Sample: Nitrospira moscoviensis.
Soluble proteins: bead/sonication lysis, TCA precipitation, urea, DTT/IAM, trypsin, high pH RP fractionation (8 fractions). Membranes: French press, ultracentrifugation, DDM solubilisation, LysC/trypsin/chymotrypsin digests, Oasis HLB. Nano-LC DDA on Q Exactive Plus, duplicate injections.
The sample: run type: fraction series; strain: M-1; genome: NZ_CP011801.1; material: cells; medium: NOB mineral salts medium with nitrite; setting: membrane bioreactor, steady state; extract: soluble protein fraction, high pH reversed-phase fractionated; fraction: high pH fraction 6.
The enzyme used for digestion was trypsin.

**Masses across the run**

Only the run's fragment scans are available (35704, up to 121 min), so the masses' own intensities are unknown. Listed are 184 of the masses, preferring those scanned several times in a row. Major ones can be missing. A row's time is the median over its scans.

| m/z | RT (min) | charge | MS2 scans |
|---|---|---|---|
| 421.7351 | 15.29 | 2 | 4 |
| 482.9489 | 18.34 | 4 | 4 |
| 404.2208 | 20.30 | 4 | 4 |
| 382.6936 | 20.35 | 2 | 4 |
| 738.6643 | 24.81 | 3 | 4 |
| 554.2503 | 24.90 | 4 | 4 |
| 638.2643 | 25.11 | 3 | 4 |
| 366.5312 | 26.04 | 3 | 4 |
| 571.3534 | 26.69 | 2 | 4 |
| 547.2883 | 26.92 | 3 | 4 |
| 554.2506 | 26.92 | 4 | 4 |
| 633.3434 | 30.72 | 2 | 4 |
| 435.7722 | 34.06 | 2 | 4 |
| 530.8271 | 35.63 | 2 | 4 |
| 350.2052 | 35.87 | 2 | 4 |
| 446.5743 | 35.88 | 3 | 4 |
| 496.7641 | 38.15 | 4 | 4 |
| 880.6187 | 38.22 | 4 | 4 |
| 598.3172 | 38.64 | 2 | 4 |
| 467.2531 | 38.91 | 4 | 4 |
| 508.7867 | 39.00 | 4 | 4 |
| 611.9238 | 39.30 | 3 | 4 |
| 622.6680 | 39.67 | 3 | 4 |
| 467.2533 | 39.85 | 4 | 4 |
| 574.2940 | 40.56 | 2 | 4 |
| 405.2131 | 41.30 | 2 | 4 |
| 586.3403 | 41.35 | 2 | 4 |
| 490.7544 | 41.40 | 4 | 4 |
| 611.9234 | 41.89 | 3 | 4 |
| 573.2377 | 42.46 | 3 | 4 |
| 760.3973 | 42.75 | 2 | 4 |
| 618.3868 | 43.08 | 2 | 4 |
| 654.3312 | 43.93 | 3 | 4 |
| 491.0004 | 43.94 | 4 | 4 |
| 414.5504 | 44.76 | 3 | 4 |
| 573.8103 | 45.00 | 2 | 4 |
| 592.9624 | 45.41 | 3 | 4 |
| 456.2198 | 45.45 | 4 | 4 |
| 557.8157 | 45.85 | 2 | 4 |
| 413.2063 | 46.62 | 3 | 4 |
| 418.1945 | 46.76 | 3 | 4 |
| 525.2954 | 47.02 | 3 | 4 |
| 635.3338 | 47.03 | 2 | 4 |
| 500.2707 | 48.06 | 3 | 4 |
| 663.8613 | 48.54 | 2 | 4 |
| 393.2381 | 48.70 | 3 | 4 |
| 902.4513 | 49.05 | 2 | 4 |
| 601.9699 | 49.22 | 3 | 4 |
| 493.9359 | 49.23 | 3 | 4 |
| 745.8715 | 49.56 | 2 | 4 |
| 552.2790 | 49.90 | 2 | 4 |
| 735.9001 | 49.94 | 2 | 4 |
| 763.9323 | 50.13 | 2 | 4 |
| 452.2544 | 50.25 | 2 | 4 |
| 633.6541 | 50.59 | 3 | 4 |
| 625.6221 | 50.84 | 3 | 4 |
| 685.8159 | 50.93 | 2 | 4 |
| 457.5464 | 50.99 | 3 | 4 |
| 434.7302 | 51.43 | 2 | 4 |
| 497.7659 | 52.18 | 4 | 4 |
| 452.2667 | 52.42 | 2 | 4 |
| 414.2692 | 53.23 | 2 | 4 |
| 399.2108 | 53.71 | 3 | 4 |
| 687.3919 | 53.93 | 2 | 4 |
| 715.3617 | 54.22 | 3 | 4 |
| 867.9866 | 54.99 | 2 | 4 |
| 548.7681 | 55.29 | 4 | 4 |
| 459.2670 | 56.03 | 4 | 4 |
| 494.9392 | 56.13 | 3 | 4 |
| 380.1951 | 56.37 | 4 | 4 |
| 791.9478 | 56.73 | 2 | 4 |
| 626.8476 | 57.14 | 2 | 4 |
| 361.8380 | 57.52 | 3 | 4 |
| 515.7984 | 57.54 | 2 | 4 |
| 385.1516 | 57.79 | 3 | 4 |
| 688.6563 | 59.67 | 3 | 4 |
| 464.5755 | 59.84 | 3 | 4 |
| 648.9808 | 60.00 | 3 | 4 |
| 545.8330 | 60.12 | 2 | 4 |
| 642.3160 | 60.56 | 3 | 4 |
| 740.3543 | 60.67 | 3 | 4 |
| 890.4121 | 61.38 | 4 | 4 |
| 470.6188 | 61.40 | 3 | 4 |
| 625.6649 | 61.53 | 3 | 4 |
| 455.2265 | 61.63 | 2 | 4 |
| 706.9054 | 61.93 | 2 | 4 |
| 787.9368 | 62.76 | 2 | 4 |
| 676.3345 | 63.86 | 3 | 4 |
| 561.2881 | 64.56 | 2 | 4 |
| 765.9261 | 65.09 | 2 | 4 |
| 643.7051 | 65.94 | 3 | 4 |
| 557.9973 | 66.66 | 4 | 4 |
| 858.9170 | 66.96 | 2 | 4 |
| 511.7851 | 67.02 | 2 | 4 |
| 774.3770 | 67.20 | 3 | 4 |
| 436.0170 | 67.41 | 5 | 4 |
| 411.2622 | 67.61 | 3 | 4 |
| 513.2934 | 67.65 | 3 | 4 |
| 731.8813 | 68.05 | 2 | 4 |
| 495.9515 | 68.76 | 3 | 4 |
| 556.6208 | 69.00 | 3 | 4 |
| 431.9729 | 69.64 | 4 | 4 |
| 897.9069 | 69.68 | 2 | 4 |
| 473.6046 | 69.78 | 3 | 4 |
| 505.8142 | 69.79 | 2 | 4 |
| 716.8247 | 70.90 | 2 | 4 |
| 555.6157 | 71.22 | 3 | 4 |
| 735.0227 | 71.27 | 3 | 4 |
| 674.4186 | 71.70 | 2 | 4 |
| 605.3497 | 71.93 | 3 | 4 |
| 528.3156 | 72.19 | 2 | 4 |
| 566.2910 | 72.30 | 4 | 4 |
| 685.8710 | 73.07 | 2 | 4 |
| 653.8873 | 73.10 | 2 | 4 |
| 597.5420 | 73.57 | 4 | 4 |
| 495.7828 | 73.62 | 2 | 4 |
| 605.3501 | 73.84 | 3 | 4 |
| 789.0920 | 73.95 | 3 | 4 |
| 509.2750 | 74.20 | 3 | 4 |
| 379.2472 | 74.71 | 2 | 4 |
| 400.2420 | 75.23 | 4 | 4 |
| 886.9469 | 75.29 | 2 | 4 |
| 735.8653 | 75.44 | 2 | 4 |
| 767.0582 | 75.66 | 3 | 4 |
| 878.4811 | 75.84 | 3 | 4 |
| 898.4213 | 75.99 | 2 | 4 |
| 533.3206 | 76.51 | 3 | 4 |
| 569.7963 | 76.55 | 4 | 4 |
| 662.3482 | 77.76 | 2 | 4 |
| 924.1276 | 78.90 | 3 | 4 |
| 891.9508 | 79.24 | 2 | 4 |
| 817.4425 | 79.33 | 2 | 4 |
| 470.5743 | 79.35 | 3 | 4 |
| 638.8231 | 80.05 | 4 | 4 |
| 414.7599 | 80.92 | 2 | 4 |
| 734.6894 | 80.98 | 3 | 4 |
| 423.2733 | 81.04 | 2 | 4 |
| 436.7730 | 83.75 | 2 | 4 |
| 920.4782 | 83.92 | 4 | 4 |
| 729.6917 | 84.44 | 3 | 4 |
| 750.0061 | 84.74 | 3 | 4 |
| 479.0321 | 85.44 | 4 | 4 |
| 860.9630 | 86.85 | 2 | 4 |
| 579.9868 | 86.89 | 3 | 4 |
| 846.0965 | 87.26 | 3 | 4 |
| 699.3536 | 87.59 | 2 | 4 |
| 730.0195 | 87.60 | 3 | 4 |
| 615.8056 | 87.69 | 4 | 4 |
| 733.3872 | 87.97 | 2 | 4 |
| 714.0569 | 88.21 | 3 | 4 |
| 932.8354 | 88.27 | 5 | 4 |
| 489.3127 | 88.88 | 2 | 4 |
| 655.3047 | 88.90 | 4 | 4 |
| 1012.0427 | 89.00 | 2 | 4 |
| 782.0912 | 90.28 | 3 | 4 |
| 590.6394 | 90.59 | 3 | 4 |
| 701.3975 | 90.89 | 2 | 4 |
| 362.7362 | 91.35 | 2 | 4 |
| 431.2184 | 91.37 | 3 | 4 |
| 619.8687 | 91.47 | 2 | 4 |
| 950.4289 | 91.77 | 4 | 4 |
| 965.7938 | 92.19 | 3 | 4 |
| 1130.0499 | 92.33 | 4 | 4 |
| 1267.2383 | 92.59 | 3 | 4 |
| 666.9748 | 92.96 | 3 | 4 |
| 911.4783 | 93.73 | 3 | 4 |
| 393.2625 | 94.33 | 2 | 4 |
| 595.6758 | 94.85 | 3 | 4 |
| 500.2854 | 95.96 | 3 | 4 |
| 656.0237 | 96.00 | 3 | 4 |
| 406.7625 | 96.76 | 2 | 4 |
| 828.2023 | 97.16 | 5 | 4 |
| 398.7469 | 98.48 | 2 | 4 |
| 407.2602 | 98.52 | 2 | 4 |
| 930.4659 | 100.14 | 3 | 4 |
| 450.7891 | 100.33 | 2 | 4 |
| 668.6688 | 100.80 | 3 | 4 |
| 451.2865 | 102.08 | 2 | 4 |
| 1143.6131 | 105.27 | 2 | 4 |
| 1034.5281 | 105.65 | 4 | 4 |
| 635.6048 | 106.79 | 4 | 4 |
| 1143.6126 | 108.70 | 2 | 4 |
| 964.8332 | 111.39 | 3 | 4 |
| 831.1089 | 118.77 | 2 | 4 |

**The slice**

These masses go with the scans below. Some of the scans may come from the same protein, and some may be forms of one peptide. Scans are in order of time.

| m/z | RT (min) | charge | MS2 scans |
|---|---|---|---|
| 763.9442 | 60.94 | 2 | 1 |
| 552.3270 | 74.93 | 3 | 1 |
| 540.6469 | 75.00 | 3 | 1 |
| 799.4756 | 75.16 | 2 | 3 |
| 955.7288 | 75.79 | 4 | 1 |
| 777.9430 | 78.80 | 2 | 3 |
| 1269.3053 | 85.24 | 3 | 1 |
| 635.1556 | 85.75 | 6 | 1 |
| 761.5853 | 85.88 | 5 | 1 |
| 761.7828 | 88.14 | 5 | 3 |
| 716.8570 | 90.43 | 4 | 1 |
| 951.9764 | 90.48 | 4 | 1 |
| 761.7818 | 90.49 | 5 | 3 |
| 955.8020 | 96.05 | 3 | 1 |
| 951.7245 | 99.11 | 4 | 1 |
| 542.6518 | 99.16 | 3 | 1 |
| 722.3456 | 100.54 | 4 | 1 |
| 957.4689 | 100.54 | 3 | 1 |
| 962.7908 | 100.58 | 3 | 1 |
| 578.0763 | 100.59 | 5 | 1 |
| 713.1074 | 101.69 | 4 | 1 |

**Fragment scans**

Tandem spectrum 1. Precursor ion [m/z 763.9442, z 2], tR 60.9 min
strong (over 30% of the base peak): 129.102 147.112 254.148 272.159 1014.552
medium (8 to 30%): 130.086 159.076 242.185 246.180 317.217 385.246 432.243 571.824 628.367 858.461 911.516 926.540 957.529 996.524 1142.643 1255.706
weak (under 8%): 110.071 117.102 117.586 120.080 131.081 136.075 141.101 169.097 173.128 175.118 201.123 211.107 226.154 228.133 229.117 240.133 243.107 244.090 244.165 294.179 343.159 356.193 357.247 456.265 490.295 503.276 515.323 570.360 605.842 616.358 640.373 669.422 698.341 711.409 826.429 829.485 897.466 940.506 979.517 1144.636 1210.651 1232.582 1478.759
Peaks accounted for: 147.112 y1; 246.180 y2; 317.217 y3; 432.243 y4; 503.276 y5; 616.358 y6; 858.461 y8; 957.529 y9; 1014.552 y10; 1142.643 y11; 571.824 y11++; 628.367 y12++; 159.076 b2; 272.159 b3; 385.246 b4; 570.360 b6; 669.422 b7; 911.516 b9; 456.265 b9++; 605.842 b12++; 129.102 y1-H2O; 130.086 y1-NH3; 940.506 y9-NH3; 254.148 b3-H2O; 131.081 a2; 244.165 a3; 357.247 a4; 173.128 internal SI-CO; 201.123 internal SI; 242.185 internal LK; 243.107 internal NQ; 356.193 internal NQL
Putative peptide: ASILKGVNQLADAVK [0.99]
From: Chaperonin GroEL (groEL, A0A0K2G9S5)

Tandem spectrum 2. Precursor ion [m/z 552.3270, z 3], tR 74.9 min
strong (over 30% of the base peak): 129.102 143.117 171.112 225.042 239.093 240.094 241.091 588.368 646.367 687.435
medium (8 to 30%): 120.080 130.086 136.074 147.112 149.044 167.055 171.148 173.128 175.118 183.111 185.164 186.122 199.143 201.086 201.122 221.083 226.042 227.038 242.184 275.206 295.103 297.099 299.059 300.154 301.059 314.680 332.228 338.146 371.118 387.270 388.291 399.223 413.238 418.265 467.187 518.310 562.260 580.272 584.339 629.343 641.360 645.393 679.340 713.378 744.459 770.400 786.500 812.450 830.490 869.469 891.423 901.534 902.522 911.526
Peaks accounted for: 147.112 y1; 275.206 y2; 388.291 y3; 588.368 y5; 687.435 y6; 786.500 y7; 171.112 b2; 641.360 b6; 770.400 b7; 869.469 b8; 129.102 y1-H2O; 130.086 y1-NH3; 143.117 a2; 300.154 internal AVE; 399.223 internal AVEV; 413.238 internal VAEL
Putative peptide: GIDK(+57.02)AVEVVVAELKK [0.55] / GID(+57.02)KAVEVVVAELKK [0.05] / GIDKAVE(+57.02)VVVAELKK [0.05] / other [0.35]
From: Chaperonin GroEL (groEL, A0A0K2G9S5), if the peptide is right

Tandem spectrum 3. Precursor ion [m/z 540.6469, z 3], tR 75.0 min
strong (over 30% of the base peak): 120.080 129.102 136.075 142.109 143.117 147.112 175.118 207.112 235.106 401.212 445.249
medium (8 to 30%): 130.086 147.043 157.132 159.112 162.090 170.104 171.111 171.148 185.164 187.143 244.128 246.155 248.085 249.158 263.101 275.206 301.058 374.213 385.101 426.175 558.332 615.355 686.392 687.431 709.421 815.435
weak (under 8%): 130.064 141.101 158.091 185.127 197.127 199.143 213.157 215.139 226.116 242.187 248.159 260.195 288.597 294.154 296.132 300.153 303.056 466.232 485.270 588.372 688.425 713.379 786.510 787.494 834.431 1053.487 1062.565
Peaks accounted for: 147.112 y1; 275.206 y2; 588.372 y5; 687.431 y6; 786.510 y7; 171.111 b2; 485.270 b5; 834.431 b8; 129.102 y1-H2O; 130.086 y1-NH3; 143.117 a2
Putative peptide: GIDKAVEVVVAELKK and a sodium ion in place of a proton (+21.982 Da), position not fixed by the fragments [0.75] / other [0.25]
From: Chaperonin GroEL (groEL, A0A0K2G9S5), if the peptide is right

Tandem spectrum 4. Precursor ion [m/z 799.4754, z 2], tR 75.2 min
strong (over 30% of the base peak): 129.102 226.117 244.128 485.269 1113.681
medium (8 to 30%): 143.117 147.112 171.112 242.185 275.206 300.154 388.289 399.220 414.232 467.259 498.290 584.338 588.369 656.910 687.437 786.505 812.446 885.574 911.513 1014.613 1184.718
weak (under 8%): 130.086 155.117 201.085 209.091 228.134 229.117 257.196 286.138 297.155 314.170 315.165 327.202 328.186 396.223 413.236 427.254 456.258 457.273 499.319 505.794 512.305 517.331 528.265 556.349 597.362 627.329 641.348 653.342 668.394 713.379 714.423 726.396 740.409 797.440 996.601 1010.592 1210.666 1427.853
Peaks accounted for: 147.112 y1; 275.206 y2; 388.289 y3; 517.331 y4; 588.369 y5; 687.437 y6; 786.505 y7; 885.574 y8; 1014.613 y9; 1113.681 y10; 1184.718 y11; 656.910 y12++; 714.423 y13++; 171.112 b2; 286.138 b3; 414.232 b4; 485.269 b5; 584.338 b6; 713.379 b7; 812.446 b8; 911.513 b9; 456.258 b9++; 1010.592 b10; 505.794 b10++; 1210.666 b12; 129.102 y1-H2O; 130.086 y1-NH3; 257.196 y2-H2O; 499.319 y4-H2O; 996.601 y9-H2O; 396.223 b4-H2O; 467.259 b5-H2O; 143.117 a2; 457.273 a5; 201.085 internal AE; 229.117 internal ID; 242.185 internal LK; 244.128 internal DK; 300.154 internal AVE; 314.170 internal AEL; 315.165 internal DKA; 328.186 internal VEV; 399.220 internal AVEV; 413.236 internal VAEL; 427.254 internal VEVV
Putative peptide: GIDKAVEVVVAELKK [0.99]
From: Chaperonin GroEL (groEL, A0A0K2G9S5)

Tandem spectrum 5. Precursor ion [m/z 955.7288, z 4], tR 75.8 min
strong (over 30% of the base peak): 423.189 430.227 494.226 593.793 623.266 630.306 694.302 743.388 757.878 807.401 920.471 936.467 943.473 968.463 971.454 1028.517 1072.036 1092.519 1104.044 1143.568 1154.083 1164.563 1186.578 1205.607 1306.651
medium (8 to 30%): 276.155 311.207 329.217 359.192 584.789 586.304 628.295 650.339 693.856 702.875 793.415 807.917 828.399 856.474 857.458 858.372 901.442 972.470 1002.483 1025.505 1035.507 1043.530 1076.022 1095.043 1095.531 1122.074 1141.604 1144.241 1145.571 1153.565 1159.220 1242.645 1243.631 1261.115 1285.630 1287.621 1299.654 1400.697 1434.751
Peaks accounted for: 276.155 y2; 423.189 y3; 494.226 y4; 623.266 y5; 694.302 y6; 807.401 y7; 920.471 y8; 1035.507 y9; 1092.519 y10; 1205.607 y11; 1306.651 y12; 1434.751 y13; 968.463 y18++; 1104.044 y21++; 1153.565 y22++; 1261.115 y24++; 1164.563 y32+++; 329.217 b3; 586.304 b5; 828.399 b7; 1186.578 b10; 593.793 b10++; 1299.654 b11; 650.339 b11++; 693.856 b12++; 757.878 b13++; 359.192 y3-CH4SO; 430.227 y4-CH4SO; 630.306 y6-CH4SO; 743.388 y7-CH4SO; 856.474 y8-CH4SO; 1028.517 y10-CH4SO; 1141.604 y11-CH4SO; 1242.645 y12-CH4SO; 936.467 y18-CH4SO++; 1072.036 y21-CH4SO++; 1095.043 y21-H2O++; 1095.531 y21-NH3++; 311.207 b3-H2O; 584.789 b10-H2O++
Putative peptide: LSKPC(+57.02)QNKTEISQVGTISANNDKTIGDLIAEAM(+15.99)EK [0.99]
From: Chaperonin GroEL (groEL, A0A0K2G9S5)

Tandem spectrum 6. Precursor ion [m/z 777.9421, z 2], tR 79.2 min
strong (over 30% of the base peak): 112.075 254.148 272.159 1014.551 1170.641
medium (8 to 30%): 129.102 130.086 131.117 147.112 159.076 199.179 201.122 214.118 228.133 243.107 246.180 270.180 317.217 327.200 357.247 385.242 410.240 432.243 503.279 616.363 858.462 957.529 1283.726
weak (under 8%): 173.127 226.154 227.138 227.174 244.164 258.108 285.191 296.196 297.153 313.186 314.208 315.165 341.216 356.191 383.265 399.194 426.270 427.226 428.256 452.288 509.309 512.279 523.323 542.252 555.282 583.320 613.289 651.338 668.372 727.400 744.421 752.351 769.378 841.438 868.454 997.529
Compared with scan 1, this peptide measures about 28.00 Da heavier. Shared peaks include that scan's y2, y3, y4, y5, y6, y8, y9 and y10. Shifted by that mass: scan 1's y11 to 1170.641.
Peaks accounted for: 147.112 y1; 246.180 y2; 317.217 y3; 432.243 y4; 503.279 y5; 616.363 y6; 744.421 y7; 858.462 y8; 957.529 y9; 1014.551 y10; 1170.641 y11; 1283.726 y12; 159.076 b2; 272.159 b3; 385.242 b4; 129.102 y1-H2O; 130.086 y1-NH3; 727.400 y7-NH3; 841.438 y8-NH3; 997.529 y10-NH3; 254.148 b3-H2O; 523.323 b5-H2O; 244.164 a3; 357.247 a4; 173.127 internal SI-CO; 199.179 internal IL-CO; 201.122 internal SI; 214.118 internal K(+27.99)G; 227.174 internal IL; 243.107 internal NQ; 258.108 internal ADA; 270.180 internal LK(+27.99); 296.196 internal SIL-H2O; 313.186 internal K(+27.99)GV; 314.208 internal SIL; 327.200 internal LK(+27.99)G; 356.191 internal NQL; 383.265 internal ILK(+27.99); 399.194 internal GVNQ; 426.270 internal LK(+27.99)GV; 427.226 internal K(+27.99)GVN
Putative peptide: ASILK(+27.99)GVNQLADAVK [0.90]
From: Chaperonin GroEL (groEL, A0A0K2G9S5)

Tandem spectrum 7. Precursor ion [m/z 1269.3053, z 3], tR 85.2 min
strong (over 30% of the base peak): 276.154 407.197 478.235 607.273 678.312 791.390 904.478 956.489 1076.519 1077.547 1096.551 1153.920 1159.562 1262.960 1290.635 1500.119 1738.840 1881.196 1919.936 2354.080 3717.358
Peaks accounted for: 276.154 y2; 407.197 y3; 478.235 y4; 607.273 y5; 678.312 y6; 791.390 y7; 904.478 y8; 1076.519 y10; 1919.936 y18; 956.489 b8; 1262.960 prec-NH3+++
Putative peptide: LSKPC(+57.02)QNKTEISQVGTISANNDKTIGDLIAEAMEK with an M+2 precursor [0.50] / LSKPC(+57.02)QNKTEISQVGTISANN(+0.98)DKTIGDLIAEAMEK with an M+1 precursor [0.10] / LSKPC(+57.02)QNKTEISQVGTISAN(+0.98)NDKTIGDLIAEAMEK with an M+1 precursor [0.10] / LSKPC(+57.02)QNKTEISQ(+0.98)VGTISANNDKTIGDLIAEAMEK with an M+1 precursor [0.10] / other [0.20]
From: Chaperonin GroEL (groEL, A0A0K2G9S5), if the peptide is right

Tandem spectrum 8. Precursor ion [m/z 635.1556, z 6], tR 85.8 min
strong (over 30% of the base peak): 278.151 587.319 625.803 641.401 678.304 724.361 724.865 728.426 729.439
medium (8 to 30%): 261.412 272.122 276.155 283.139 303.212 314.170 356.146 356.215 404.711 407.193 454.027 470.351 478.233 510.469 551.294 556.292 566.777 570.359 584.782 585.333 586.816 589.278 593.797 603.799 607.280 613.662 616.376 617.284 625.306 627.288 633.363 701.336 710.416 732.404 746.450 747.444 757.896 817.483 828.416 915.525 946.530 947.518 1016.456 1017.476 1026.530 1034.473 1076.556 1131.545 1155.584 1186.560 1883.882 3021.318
Peaks accounted for: 276.155 y2; 407.193 y3; 478.233 y4; 607.280 y5; 678.304 y6; 828.416 b7; 593.797 b10++; 757.896 b13++; 584.782 b10-H2O++
Putative peptide: LSKPC(+57.02)QNKTEISQVGTISANNDKTIGDLIAEAMEK with an M+2 precursor [0.45] / LSKPC(+57.02)QNKTEISQVGTISANN(+0.98)DKTIGDLIAEAMEK with an M+1 precursor [0.05] / LSKPC(+57.02)QNKTEISQVGTISAN(+0.98)NDKTIGDLIAEAMEK with an M+1 precursor [0.05] / other [0.45]
From: Chaperonin GroEL (groEL, A0A0K2G9S5), if the peptide is right

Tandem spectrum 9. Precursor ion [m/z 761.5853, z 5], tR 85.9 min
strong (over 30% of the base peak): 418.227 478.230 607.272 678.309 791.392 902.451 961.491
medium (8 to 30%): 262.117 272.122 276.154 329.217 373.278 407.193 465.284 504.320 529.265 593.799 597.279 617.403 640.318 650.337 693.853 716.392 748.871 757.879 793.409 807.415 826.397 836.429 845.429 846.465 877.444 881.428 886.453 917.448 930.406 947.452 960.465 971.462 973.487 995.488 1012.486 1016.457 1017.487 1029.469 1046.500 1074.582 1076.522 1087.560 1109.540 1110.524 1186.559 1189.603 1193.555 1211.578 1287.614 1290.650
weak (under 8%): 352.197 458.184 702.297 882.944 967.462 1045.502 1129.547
Relative to scan 5, the neutral mass is about 16.00 Da lighter. The peaks in common include scan 5's b3, b10++, b11++, b12++, b13++ and y2. Shifted by that mass: that scan's y3 to 407.193, y4 to 478.230, y5 to 607.272, y6 to 678.309, y7 to 791.392.
Peaks accounted for: 276.154 y2; 407.193 y3; 478.230 y4; 607.272 y5; 678.309 y6; 791.392 y7; 1076.522 y10; 1189.603 y11; 1290.650 y12; 881.428 y16++; 960.465 y18++; 329.217 b3; 593.799 b10++; 650.337 b11++; 693.853 b12++; 757.879 b13++; 807.415 b14++; 886.453 b16++; 748.871 b13-H2O++; 877.444 b16-H2O++; 272.122 internal AEA
Putative peptide: LSKPC(+57.02)QNKTEISQVGTISANNDKTIGDLIAEAMEK [0.98]
From: Chaperonin GroEL (groEL, A0A0K2G9S5)

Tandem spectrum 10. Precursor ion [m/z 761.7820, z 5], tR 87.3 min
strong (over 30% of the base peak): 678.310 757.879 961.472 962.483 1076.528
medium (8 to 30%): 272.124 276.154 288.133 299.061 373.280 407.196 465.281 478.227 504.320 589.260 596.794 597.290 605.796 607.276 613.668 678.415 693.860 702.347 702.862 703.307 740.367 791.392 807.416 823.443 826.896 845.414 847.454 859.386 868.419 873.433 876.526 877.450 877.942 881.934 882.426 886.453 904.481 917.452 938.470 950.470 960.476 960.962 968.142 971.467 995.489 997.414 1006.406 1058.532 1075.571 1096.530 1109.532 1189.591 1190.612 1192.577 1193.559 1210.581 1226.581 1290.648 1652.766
Peaks accounted for: 276.154 y2; 407.196 y3; 478.227 y4; 607.276 y5; 678.310 y6; 791.392 y7; 904.481 y8; 1076.528 y10; 1189.591 y11; 1290.648 y12; 881.934 y16++; 917.452 y17++; 960.962 y18++; 1096.530 y21++; 950.470 y27+++; 693.860 b12++; 757.879 b13++; 807.416 b14++; 886.453 b16++; 589.260 y5-H2O; 1058.532 y10-H2O; 938.470 b8-H2O; 877.450 b16-H2O++; 877.942 b16-NH3++; 272.124 internal AEA; 961.472 y18++ 13C
Putative peptide: LSKPC(+57.02)QNKTEISQVGTISANN(+0.98)DKTIGDLIAEAMEK [0.50] / LSKPC(+57.02)QNKTEISQVGTISAN(+0.98)NDKTIGDLIAEAMEK [0.45]
From: Chaperonin GroEL (groEL, A0A0K2G9S5)

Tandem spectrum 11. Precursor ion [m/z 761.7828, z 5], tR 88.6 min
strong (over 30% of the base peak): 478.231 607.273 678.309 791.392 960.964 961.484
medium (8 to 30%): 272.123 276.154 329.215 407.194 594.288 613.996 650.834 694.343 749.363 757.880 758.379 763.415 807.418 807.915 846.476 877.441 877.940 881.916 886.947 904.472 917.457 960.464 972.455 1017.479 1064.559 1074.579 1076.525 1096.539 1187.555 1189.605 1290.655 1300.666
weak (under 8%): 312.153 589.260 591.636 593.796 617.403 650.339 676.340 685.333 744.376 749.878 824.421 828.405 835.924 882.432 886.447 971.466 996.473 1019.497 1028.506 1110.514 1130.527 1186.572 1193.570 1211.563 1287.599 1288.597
Against scan 9, the neutral mass is about 0.99 Da heavier. The peaks in common include scan 9's y3, y4, y5, y6, y7, y10, y11 and y12. Shifted by that mass, divided by the ion's charge: scan 9's y16++ to 881.916, y18++ to 960.964.
Peaks accounted for: 276.154 y2; 407.194 y3; 478.231 y4; 607.273 y5; 678.309 y6; 791.392 y7; 904.472 y8; 1019.497 y9; 1076.525 y10; 1189.605 y11; 1290.655 y12; 824.421 y15++; 881.916 y16++; 917.457 y17++; 960.964 y18++; 1096.539 y21++; 329.215 b3; 828.405 b7; 1186.572 b10; 593.796 b10++; 650.339 b11++; 757.880 b13++; 807.418 b14++; 835.924 b15++; 886.447 b16++; 589.260 y5-H2O; 685.333 b12-NH3++; 749.363 b13-NH3++; 877.441 b16-H2O++; 877.940 b16-NH3++; 758.379 prec-NH3^5; 272.123 internal AEA; 807.915 b14++ 13C; 886.947 b16++ 13C
Putative peptide: LSKPC(+57.02)QNKTEISQVGTISAN(+0.98)NDKTIGDLIAEAMEK [0.70] / LSKPC(+57.02)QNKTEISQVGTISANN(+0.98)DKTIGDLIAEAMEK [0.30]
From: Chaperonin GroEL (groEL, A0A0K2G9S5)

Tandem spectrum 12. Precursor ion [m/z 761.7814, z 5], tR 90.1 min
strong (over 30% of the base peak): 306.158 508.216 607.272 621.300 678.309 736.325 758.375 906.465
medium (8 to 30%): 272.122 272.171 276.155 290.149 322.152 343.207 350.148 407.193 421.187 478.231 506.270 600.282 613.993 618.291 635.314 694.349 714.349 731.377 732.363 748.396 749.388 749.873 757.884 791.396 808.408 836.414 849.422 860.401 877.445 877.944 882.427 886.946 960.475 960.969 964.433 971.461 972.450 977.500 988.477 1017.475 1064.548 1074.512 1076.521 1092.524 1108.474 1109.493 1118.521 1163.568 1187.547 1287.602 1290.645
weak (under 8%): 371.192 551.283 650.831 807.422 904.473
Compared with scan 9, the neutral mass is about 0.98 Da heavier. Recurring here: that scan's y3, y4, y5, y6, y7, y10, y12 and y18++. Shifted by that mass, divided by the ion's charge: that scan's b11++ to 650.831, b12++ to 694.349, b13++ to 758.375, b16++ to 886.946.
Peaks accounted for: 276.155 y2; 407.193 y3; 478.231 y4; 607.272 y5; 678.309 y6; 791.396 y7; 904.473 y8; 1076.521 y10; 1290.645 y12; 960.475 y18++; 714.349 b6; 650.831 b11++; 694.349 b12++; 758.375 b13++; 836.414 b15++; 886.946 b16++; 749.873 b13-NH3++; 877.944 b16-H2O++; 272.122 internal AEA; 960.969 y18++ 13C
Putative peptide: LSKPC(+57.02)QN(+0.98)KTEISQVGTISANNDKTIGDLIAEAMEK [0.80] / LSKPC(+57.02)Q(+0.98)NKTEISQVGTISANNDKTIGDLIAEAMEK [0.05] / other [0.15]
From: Chaperonin GroEL (groEL, A0A0K2G9S5)

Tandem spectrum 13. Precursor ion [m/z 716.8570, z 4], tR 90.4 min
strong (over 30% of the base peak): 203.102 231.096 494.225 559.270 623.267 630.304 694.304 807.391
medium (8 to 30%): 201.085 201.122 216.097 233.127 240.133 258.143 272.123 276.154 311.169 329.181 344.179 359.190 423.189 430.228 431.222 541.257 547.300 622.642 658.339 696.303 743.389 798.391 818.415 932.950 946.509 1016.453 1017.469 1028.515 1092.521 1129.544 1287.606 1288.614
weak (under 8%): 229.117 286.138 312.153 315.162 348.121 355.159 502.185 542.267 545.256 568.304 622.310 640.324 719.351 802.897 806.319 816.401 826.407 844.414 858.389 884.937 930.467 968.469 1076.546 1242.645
Against scan 5, the neutral mass is about 955.49 Da lighter. The peaks in common include scan 5's y2, y3, y4, y5, y6, y7, y10 and y18++. Moved by the same mass: that scan's b10 to 231.096 (b2 here).
Peaks accounted for: 276.154 y2; 423.189 y3; 494.225 y4; 623.267 y5; 694.304 y6; 807.391 y7; 1092.521 y10; 968.469 y18++; 231.096 b2; 344.179 b3; 559.270 b5; 658.339 b6; 816.401 b8; 258.143 y2-H2O; 359.190 y3-CH4SO; 430.228 y4-CH4SO; 630.304 y6-CH4SO; 743.389 y7-CH4SO; 1242.645 y12-CH4SO; 541.257 b5-H2O; 640.324 b6-H2O; 798.391 b8-H2O; 203.102 a2; 201.085 internal AE; 201.122 internal IS; 216.097 internal SQ; 229.117 internal DL; 272.123 internal AEA; 286.138 internal IGD; 311.169 internal ISQ-H2O; 315.162 internal SQV; 329.181 internal ISQ; 348.121 internal EAM(+15.99)
Putative peptide: TEISQVGTISANNDKTIGDLIAEAM(+15.99)EK [0.99]
From: Chaperonin GroEL (groEL, A0A0K2G9S5)

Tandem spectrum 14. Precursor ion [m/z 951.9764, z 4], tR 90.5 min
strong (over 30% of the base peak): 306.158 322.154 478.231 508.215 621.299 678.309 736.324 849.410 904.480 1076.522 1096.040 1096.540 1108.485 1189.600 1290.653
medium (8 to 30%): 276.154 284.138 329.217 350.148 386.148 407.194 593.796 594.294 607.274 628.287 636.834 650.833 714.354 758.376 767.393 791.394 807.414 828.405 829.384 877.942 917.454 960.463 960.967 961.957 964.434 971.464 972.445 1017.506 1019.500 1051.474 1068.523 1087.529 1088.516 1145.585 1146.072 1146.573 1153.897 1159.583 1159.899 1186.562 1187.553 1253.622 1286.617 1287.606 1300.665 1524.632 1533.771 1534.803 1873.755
Relative to scan 9, the neutral mass is about 0.99 Da heavier. Shared peaks include scan 9's y3, y4, y5, y6, y7, y10, y11 and y12. Shifted by that mass, divided by the ion's charge: scan 9's y18++ to 960.967.
Peaks accounted for: 276.154 y2; 407.194 y3; 478.231 y4; 607.274 y5; 678.309 y6; 791.394 y7; 904.480 y8; 1019.500 y9; 1076.522 y10; 1189.600 y11; 1290.653 y12; 1533.771 y14; 767.393 y14++; 917.454 y17++; 960.967 y18++; 1017.506 y19++; 1096.540 y21++; 1146.072 y22++; 1253.622 y24++; 329.217 b3; 714.354 b6; 828.405 b7; 593.796 b10++; 807.414 b14++; 636.834 y12-H2O++; 758.376 y14-H2O++; 1087.529 y21-H2O++; 877.942 b16-NH3++; 386.148 internal PC(+57.02)Q; 628.287 internal PC(+57.02)QNK; 594.294 b10++ 13C; 1146.573 y22++ 13C
Putative peptide: LSKPC(+57.02)QNKTEISQVGTISANN(+0.98)DKTIGDLIAEAMEK [0.65] / LSKPC(+57.02)QNKTEISQVGTISAN(+0.98)NDKTIGDLIAEAMEK [0.20] / LSKPC(+57.02)QN(+0.98)KTEISQVGTISANNDKTIGDLIAEAMEK [0.15]
From: Chaperonin GroEL (groEL, A0A0K2G9S5)

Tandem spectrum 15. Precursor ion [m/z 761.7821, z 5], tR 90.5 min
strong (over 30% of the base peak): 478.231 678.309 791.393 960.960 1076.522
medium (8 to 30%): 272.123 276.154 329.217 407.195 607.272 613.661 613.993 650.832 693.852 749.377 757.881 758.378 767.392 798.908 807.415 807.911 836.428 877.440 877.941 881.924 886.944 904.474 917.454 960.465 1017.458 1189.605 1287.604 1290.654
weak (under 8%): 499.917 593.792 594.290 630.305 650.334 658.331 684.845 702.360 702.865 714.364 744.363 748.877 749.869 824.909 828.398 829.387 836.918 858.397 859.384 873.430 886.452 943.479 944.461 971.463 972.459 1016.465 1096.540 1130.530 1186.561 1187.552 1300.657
Against scan 9, the neutral mass is about 0.98 Da heavier. Recurring here: scan 9's y3, y4, y5, y6, y7, y10, y11 and y12. Shifted by that mass, divided by the ion's charge: scan 9's y16++ to 881.924, y18++ to 960.960.
Peaks accounted for: 276.154 y2; 407.195 y3; 478.231 y4; 607.272 y5; 678.309 y6; 791.393 y7; 904.474 y8; 1076.522 y10; 1189.605 y11; 1290.654 y12; 767.392 y14++; 824.909 y15++; 881.924 y16++; 960.960 y18++; 1096.540 y21++; 329.217 b3; 714.364 b6; 828.398 b7; 593.792 b10++; 650.334 b11++; 693.852 b12++; 757.881 b13++; 807.415 b14++; 886.452 b16++; 684.845 b12-H2O++; 748.877 b13-H2O++; 798.908 b14-NH3++; 877.440 b16-H2O++; 877.941 b16-NH3++; 758.378 prec-NH3^5; 272.123 internal AEA; 594.290 b10++ 13C; 650.832 b11++ 13C; 749.377 b13-H2O++ 13C; 807.911 b14++ 13C
Putative peptide: LSKPC(+57.02)QNKTEISQVGTISANN(+0.98)DKTIGDLIAEAMEK [0.80] / LSKPC(+57.02)QNKTEISQVGTISAN(+0.98)NDKTIGDLIAEAMEK [0.15]
From: Chaperonin GroEL (groEL, A0A0K2G9S5)

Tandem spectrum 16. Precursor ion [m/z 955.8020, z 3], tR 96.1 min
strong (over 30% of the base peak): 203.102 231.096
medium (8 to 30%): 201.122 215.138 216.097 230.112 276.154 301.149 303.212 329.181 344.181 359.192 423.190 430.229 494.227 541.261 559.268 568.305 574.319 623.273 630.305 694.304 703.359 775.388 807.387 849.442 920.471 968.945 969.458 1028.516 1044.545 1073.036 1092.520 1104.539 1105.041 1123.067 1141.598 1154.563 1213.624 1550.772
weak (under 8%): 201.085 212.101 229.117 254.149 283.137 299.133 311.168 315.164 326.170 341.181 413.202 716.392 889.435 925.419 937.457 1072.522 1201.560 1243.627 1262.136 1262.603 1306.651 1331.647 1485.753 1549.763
Relative to scan 13, the neutral mass is about 0.99 Da heavier. Recurring here: scan 13's b5, y2, y3, y4, y5, y6, y7 and y10. Shifted by that mass, divided by the ion's charge: scan 13's y18++ to 968.945.
Peaks accounted for: 276.154 y2; 423.190 y3; 212.101 y3++; 494.227 y4; 623.273 y5; 694.304 y6; 807.387 y7; 920.471 y8; 1092.520 y10; 1306.651 y12; 1549.763 y14; 775.388 y14++; 968.945 y18++; 1104.539 y21++; 231.096 b2; 344.181 b3; 559.268 b5; 359.192 y3-CH4SO; 430.229 y4-CH4SO; 630.305 y6-CH4SO; 1028.516 y10-CH4SO; 1141.598 y11-CH4SO; 326.170 b3-H2O; 413.202 b4-H2O; 541.261 b5-H2O; 203.102 a2; 201.085 internal AE; 201.122 internal IS; 215.138 internal TI; 216.097 internal SQ; 229.117 internal DL; 311.168 internal ISQ-H2O; 315.164 internal SQV; 329.181 internal ISQ; 1105.041 y21++ 13C; 1550.772 y14 13C
Putative peptide: TEISQVGTISANN(+0.98)DKTIGDLIAEAM(+15.99)EK [0.50] / TEISQVGTISAN(+0.98)NDKTIGDLIAEAM(+15.99)EK [0.30] / other [0.20]
From: Chaperonin GroEL (groEL, A0A0K2G9S5)

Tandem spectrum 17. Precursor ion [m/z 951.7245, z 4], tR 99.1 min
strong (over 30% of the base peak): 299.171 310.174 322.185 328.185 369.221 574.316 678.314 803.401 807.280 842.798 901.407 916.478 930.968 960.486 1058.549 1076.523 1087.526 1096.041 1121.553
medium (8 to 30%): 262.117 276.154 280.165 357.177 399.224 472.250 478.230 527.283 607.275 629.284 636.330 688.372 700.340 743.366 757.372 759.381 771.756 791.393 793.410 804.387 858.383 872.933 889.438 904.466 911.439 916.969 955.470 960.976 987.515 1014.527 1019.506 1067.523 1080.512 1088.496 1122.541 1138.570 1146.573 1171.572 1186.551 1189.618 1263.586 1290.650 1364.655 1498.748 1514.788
The same neutral mass as scan 9, at another charge, but 13 min later. The peaks in common include scan 9's y4, y5, y6, y7, y10, y11, y12 and y18++.
Peaks accounted for: 276.154 y2; 478.230 y4; 607.275 y5; 678.314 y6; 791.393 y7; 904.466 y8; 1019.506 y9; 1076.523 y10; 1189.618 y11; 1290.650 y12; 916.969 y17++; 960.486 y18++; 1067.523 y20++; 1096.041 y21++; 916.478 y26+++; 1514.788 b13; 872.933 y16-NH3++; 1058.549 y20-H2O++; 1087.526 y21-NH3++; 1498.748 b28-NH3++; 399.224 internal IGDL; 472.250 internal QNKT
Putative peptide: LSKPC(+57.02)QNKTEISQVGTISANNDKTIGDLIAEAMEK [0.90]
From: Chaperonin GroEL (groEL, A0A0K2G9S5)

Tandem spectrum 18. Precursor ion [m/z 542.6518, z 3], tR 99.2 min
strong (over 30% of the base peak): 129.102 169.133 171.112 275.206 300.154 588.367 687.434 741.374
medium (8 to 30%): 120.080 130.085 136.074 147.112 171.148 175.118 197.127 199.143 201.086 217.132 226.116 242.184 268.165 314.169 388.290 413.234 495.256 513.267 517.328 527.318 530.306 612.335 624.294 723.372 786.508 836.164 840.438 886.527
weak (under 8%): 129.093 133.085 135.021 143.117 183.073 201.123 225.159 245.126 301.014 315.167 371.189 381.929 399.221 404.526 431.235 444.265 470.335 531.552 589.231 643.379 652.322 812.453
Peaks accounted for: 147.112 y1; 275.206 y2; 388.290 y3; 517.328 y4; 588.367 y5; 687.434 y6; 786.508 y7; 513.267 b5; 612.335 b6; 741.374 b7; 371.189 b7++; 840.438 b8; 129.102 y1-H2O; 130.085 y1-NH3; 495.256 b5-H2O; 723.372 b7-H2O; 171.112 a2; 171.148 internal VV-CO; 199.143 internal VV; 201.086 internal AE; 242.184 internal LK; 300.154 internal AVE; 314.169 internal AEL; 399.221 internal AVEV; 413.234 internal VAEL
Putative peptide: (+27.99)-GIDKAVEVVVAELKK [0.40] / other [0.60]
From: Chaperonin GroEL (groEL, A0A0K2G9S5), if the peptide is right

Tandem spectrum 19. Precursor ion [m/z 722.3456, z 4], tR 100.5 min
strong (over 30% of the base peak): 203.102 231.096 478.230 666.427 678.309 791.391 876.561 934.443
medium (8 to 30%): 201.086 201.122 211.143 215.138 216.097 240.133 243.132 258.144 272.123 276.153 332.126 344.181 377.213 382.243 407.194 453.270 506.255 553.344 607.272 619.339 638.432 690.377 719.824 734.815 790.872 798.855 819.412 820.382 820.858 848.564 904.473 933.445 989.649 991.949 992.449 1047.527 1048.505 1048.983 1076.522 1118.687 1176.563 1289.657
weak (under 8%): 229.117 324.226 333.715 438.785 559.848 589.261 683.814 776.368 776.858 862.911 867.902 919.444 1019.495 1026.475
Peaks accounted for: 276.153 y2; 407.194 y3; 478.230 y4; 607.272 y5; 678.309 y6; 791.391 y7; 904.473 y8; 1019.495 y9; 1076.522 y10; 231.096 b2; 344.181 b3; 798.855 b15++; 934.443 b18++; 991.949 b19++; 258.144 y2-H2O; 589.261 y5-H2O; 203.102 a2; 201.086 internal AE; 201.122 internal IS; 215.138 internal TI; 216.097 internal SQ; 229.117 internal DL; 243.132 internal EI; 272.123 internal AEA; 332.126 internal EAM; 992.449 b19++ 13C
Putative peptide: TEISQVGTISANNDKTIGDLIAEAMEK, carrying a calcium ion in place of two protons (+37.947 Da) at an undetermined site [0.40] / other [0.60]
From: Chaperonin GroEL (groEL, A0A0K2G9S5), if the peptide is right

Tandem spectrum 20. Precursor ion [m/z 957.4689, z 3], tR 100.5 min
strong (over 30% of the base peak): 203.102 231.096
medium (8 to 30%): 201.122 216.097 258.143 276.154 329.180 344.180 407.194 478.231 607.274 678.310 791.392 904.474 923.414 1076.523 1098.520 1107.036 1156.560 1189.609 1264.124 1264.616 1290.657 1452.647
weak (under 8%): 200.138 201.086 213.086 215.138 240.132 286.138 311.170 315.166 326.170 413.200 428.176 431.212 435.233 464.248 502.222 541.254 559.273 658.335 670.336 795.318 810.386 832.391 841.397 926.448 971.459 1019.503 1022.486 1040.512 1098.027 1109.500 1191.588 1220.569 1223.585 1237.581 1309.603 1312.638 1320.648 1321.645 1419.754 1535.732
Compared with scan 13, the neutral mass is about 5.99 Da heavier. The peaks in common include that scan's b2, b3, b5, b6 and y2. Moved by the same mass, divided by the ion's charge: that scan's y18++ to 971.459.
Peaks accounted for: 276.154 y2; 407.194 y3; 478.231 y4; 607.274 y5; 678.310 y6; 791.392 y7; 904.474 y8; 1019.503 y9; 1076.523 y10; 1189.609 y11; 1290.657 y12; 971.459 y18++; 1107.036 y21++; 1156.560 y22++; 1264.124 y24++; 1320.648 y25++; 231.096 b2; 344.180 b3; 431.212 b4; 559.273 b5; 658.335 b6; 1452.647 b14; 841.397 b16++; 926.448 b18++; 1040.512 b20++; 258.143 y2-H2O; 1098.027 y21-H2O++; 1098.520 y21-NH3++; 213.086 b2-H2O; 326.170 b3-H2O; 413.200 b4-H2O; 541.254 b5-H2O; 832.391 b16-H2O++; 203.102 a2; 201.086 internal AE; 201.122 internal IS; 215.138 internal TI; 216.097 internal SQ; 286.138 internal IGD; 311.170 internal ISQ-H2O; 315.166 internal SQV; 329.180 internal ISQ; 1264.616 y24++ 13C
Putative peptide: TEISQVGTISANNDKTIGDLIAEAMEK, carrying a sodium ion in place of a proton (+21.982 Da) at an undetermined site [0.90]
From: Chaperonin GroEL (groEL, A0A0K2G9S5)

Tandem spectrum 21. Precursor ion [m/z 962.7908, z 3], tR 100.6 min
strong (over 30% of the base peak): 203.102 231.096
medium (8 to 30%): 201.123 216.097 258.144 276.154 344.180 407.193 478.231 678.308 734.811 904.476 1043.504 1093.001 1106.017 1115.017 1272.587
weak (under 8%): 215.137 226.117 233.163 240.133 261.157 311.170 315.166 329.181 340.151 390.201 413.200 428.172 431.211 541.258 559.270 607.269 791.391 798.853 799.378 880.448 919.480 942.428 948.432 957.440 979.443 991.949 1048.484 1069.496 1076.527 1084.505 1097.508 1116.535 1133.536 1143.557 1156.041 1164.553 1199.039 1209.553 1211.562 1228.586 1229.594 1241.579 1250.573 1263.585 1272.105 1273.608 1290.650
Relative to scan 20, the neutral mass is about 15.97 Da heavier. The peaks in common include that scan's y3, y4, y5, y6, y7, y8, y10 and y12. Shifted by that mass, divided by the ion's charge: scan 20's b20++ to 1048.484, y18++ to 979.443, y21++ to 1115.017, y22++ to 1164.553, y24++ to 1272.105.
Peaks accounted for: 276.154 y2; 407.193 y3; 478.231 y4; 607.269 y5; 678.308 y6; 791.391 y7; 904.476 y8; 1076.527 y10; 1290.650 y12; 979.443 y18++; 1115.017 y21++; 1164.553 y22++; 1228.586 y23++; 1272.105 y24++; 231.096 b2; 344.180 b3; 431.211 b4; 559.270 b5; 798.853 b15++; 991.949 b19++; 1048.484 b20++; 258.144 y2-H2O; 1106.017 y21-H2O++; 1156.041 y22-NH3++; 1263.585 y24-NH3++; 413.200 b4-H2O; 541.258 b5-H2O; 799.378 b8-NH3; 203.102 a2; 201.123 internal IS; 215.137 internal TI; 216.097 internal SQ; 311.170 internal ISQ-H2O; 315.166 internal SQV; 329.181 internal ISQ
Putative peptide: TEISQVGTISANNDKTIGDLIAEAMEK plus a calcium ion in place of two protons (+37.947 Da), site not determined [0.90]
From: Chaperonin GroEL (groEL, A0A0K2G9S5)

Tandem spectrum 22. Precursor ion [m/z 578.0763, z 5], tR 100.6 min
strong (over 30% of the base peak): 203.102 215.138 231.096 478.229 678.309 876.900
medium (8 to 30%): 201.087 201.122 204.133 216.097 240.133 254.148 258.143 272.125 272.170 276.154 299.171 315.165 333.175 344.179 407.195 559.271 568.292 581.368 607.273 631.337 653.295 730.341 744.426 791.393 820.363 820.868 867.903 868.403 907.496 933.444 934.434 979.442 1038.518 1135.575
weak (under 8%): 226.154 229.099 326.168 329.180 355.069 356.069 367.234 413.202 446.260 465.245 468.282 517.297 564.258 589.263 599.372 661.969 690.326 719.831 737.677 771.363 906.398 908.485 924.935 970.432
Peaks accounted for: 276.154 y2; 407.195 y3; 478.229 y4; 607.273 y5; 678.309 y6; 791.393 y7; 979.442 y18++; 653.295 y18+++; 231.096 b2; 344.179 b3; 559.271 b5; 934.434 b18++; 258.143 y2-H2O; 589.263 y5-H2O; 970.432 y18-H2O++; 326.168 b3-H2O; 413.202 b4-H2O; 203.102 a2; 201.087 internal AE; 201.122 internal IS; 215.138 internal TI; 216.097 internal SQ; 272.125 internal AEA; 315.165 internal SQV; 329.180 internal ISQ
Putative peptide: TEISQVGTISANNDKTIGDLIAEAMEK and a calcium ion in place of two protons (+37.947 Da), position not fixed by the fragments [0.40] / other [0.60]
From: Chaperonin GroEL (groEL, A0A0K2G9S5), if the peptide is right

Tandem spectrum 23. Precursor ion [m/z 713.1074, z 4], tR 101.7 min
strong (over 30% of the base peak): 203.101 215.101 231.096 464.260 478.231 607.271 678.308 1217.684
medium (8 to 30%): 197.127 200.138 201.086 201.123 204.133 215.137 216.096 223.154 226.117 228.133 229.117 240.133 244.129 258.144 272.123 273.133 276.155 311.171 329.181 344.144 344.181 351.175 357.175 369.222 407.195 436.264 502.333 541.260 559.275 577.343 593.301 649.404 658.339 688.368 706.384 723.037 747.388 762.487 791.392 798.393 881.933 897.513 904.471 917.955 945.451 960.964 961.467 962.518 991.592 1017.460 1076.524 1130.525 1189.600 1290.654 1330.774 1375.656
Peaks accounted for: 276.155 y2; 407.195 y3; 478.231 y4; 607.271 y5; 678.308 y6; 791.392 y7; 904.471 y8; 1076.524 y10; 1189.600 y11; 1290.654 y12; 881.933 y16++; 960.964 y18++; 231.096 b2; 344.181 b3; 559.275 b5; 658.339 b6; 258.144 y2-H2O; 541.260 b5-H2O; 798.393 b8-H2O; 203.101 a2; 197.127 internal TI-H2O; 200.138 internal QV-CO; 201.086 internal AE; 201.123 internal IS; 215.137 internal TI; 216.096 internal SQ; 228.133 internal QV; 229.117 internal DL; 244.129 internal DK; 272.123 internal AEA; 311.171 internal ISQ-H2O; 329.181 internal ISQ; 961.467 y18++ 13C
Putative peptide: TEISQVGTISANN(+0.98)DKTIGDLIAEAMEK [0.45] / TEISQVGTISAN(+0.98)NDKTIGDLIAEAMEK [0.40] / TEISQVGTISANNDKTIGDLIAEAMEK with an M+1 precursor [0.05]
From: Chaperonin GroEL (groEL, A0A0K2G9S5)

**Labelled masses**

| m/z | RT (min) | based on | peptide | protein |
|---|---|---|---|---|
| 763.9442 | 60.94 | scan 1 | ASILKGVNQLADAVK | groEL |
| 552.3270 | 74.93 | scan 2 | GIDK(+57.02)AVEVVVAELKK (uncertain) | groEL, if the peptide is right |
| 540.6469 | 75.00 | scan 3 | GIDKAVEVVVAELKK and a sodium ion in place of a proton (+21.982 Da), position not fixed by the fragments (uncertain) | groEL, if the peptide is right |
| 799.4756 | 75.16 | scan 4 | GIDKAVEVVVAELKK | groEL |
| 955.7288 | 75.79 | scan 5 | LSKPC(+57.02)QNKTEISQVGTISANNDKTIGDLIAEAM(+15.99)EK | groEL |
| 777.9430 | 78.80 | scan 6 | ASILK(+27.99)GVNQLADAVK | groEL |
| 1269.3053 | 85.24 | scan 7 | LSKPC(+57.02)QNKTEISQVGTISANNDKTIGDLIAEAMEK with an M+2 precursor (only a guess) | groEL, if the peptide is right |
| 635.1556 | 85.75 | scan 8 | LSKPC(+57.02)QNKTEISQVGTISANNDKTIGDLIAEAMEK with an M+2 precursor (only a guess) | groEL, if the peptide is right |
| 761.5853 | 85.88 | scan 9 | LSKPC(+57.02)QNKTEISQVGTISANNDKTIGDLIAEAMEK | groEL |
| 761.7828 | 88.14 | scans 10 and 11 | LSKPC(+57.02)QNKTEISQVGTISAN(+0.98)NDKTIGDLIAEAMEK (site uncertain) | groEL |
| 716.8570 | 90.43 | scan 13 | TEISQVGTISANNDKTIGDLIAEAM(+15.99)EK | groEL |
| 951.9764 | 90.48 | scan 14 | LSKPC(+57.02)QNKTEISQVGTISANN(+0.98)DKTIGDLIAEAMEK (site uncertain) | groEL |
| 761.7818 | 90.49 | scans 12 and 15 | LSKPC(+57.02)QN(+0.98)KTEISQVGTISANNDKTIGDLIAEAMEK (site uncertain) | groEL |
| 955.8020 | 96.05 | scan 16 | TEISQVGTISANN(+0.98)DKTIGDLIAEAM(+15.99)EK (site uncertain) | groEL |
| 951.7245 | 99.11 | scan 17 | LSKPC(+57.02)QNKTEISQVGTISANNDKTIGDLIAEAMEK | groEL |
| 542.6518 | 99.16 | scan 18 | (+27.99)-GIDKAVEVVVAELKK (only a guess) | groEL, if the peptide is right |
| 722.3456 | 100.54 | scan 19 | TEISQVGTISANNDKTIGDLIAEAMEK, carrying a calcium ion in place of two protons (+37.947 Da) at an undetermined site (only a guess) | groEL, if the peptide is right |
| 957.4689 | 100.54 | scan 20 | TEISQVGTISANNDKTIGDLIAEAMEK plus a sodium ion in place of a proton (+21.982 Da), site not determined | groEL |
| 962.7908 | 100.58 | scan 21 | TEISQVGTISANNDKTIGDLIAEAMEK with a calcium ion in place of two protons (+37.947 Da) (unlocalised) | groEL |
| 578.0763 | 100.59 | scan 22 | TEISQVGTISANNDKTIGDLIAEAMEK + a calcium ion in place of two protons (+37.947 Da) (site open) (only a guess) | groEL, if the peptide is right |
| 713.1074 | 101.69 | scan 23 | TEISQVGTISANN(+0.98)DKTIGDLIAEAMEK (modification uncertain) | groEL |

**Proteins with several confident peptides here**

- Scans 1, 4, 5, 6, 9, 10, 11, 12, 13, 14, 15, 16, 17, 20, 21 and 23: 4 peptides of Chaperonin GroEL (groEL, A0A0K2G9S5). These scans cover residues 13-27 and 118-167 of its 545 residues. Scans 2, 3, 7, 8, 18, 19 and 22 may belong here too.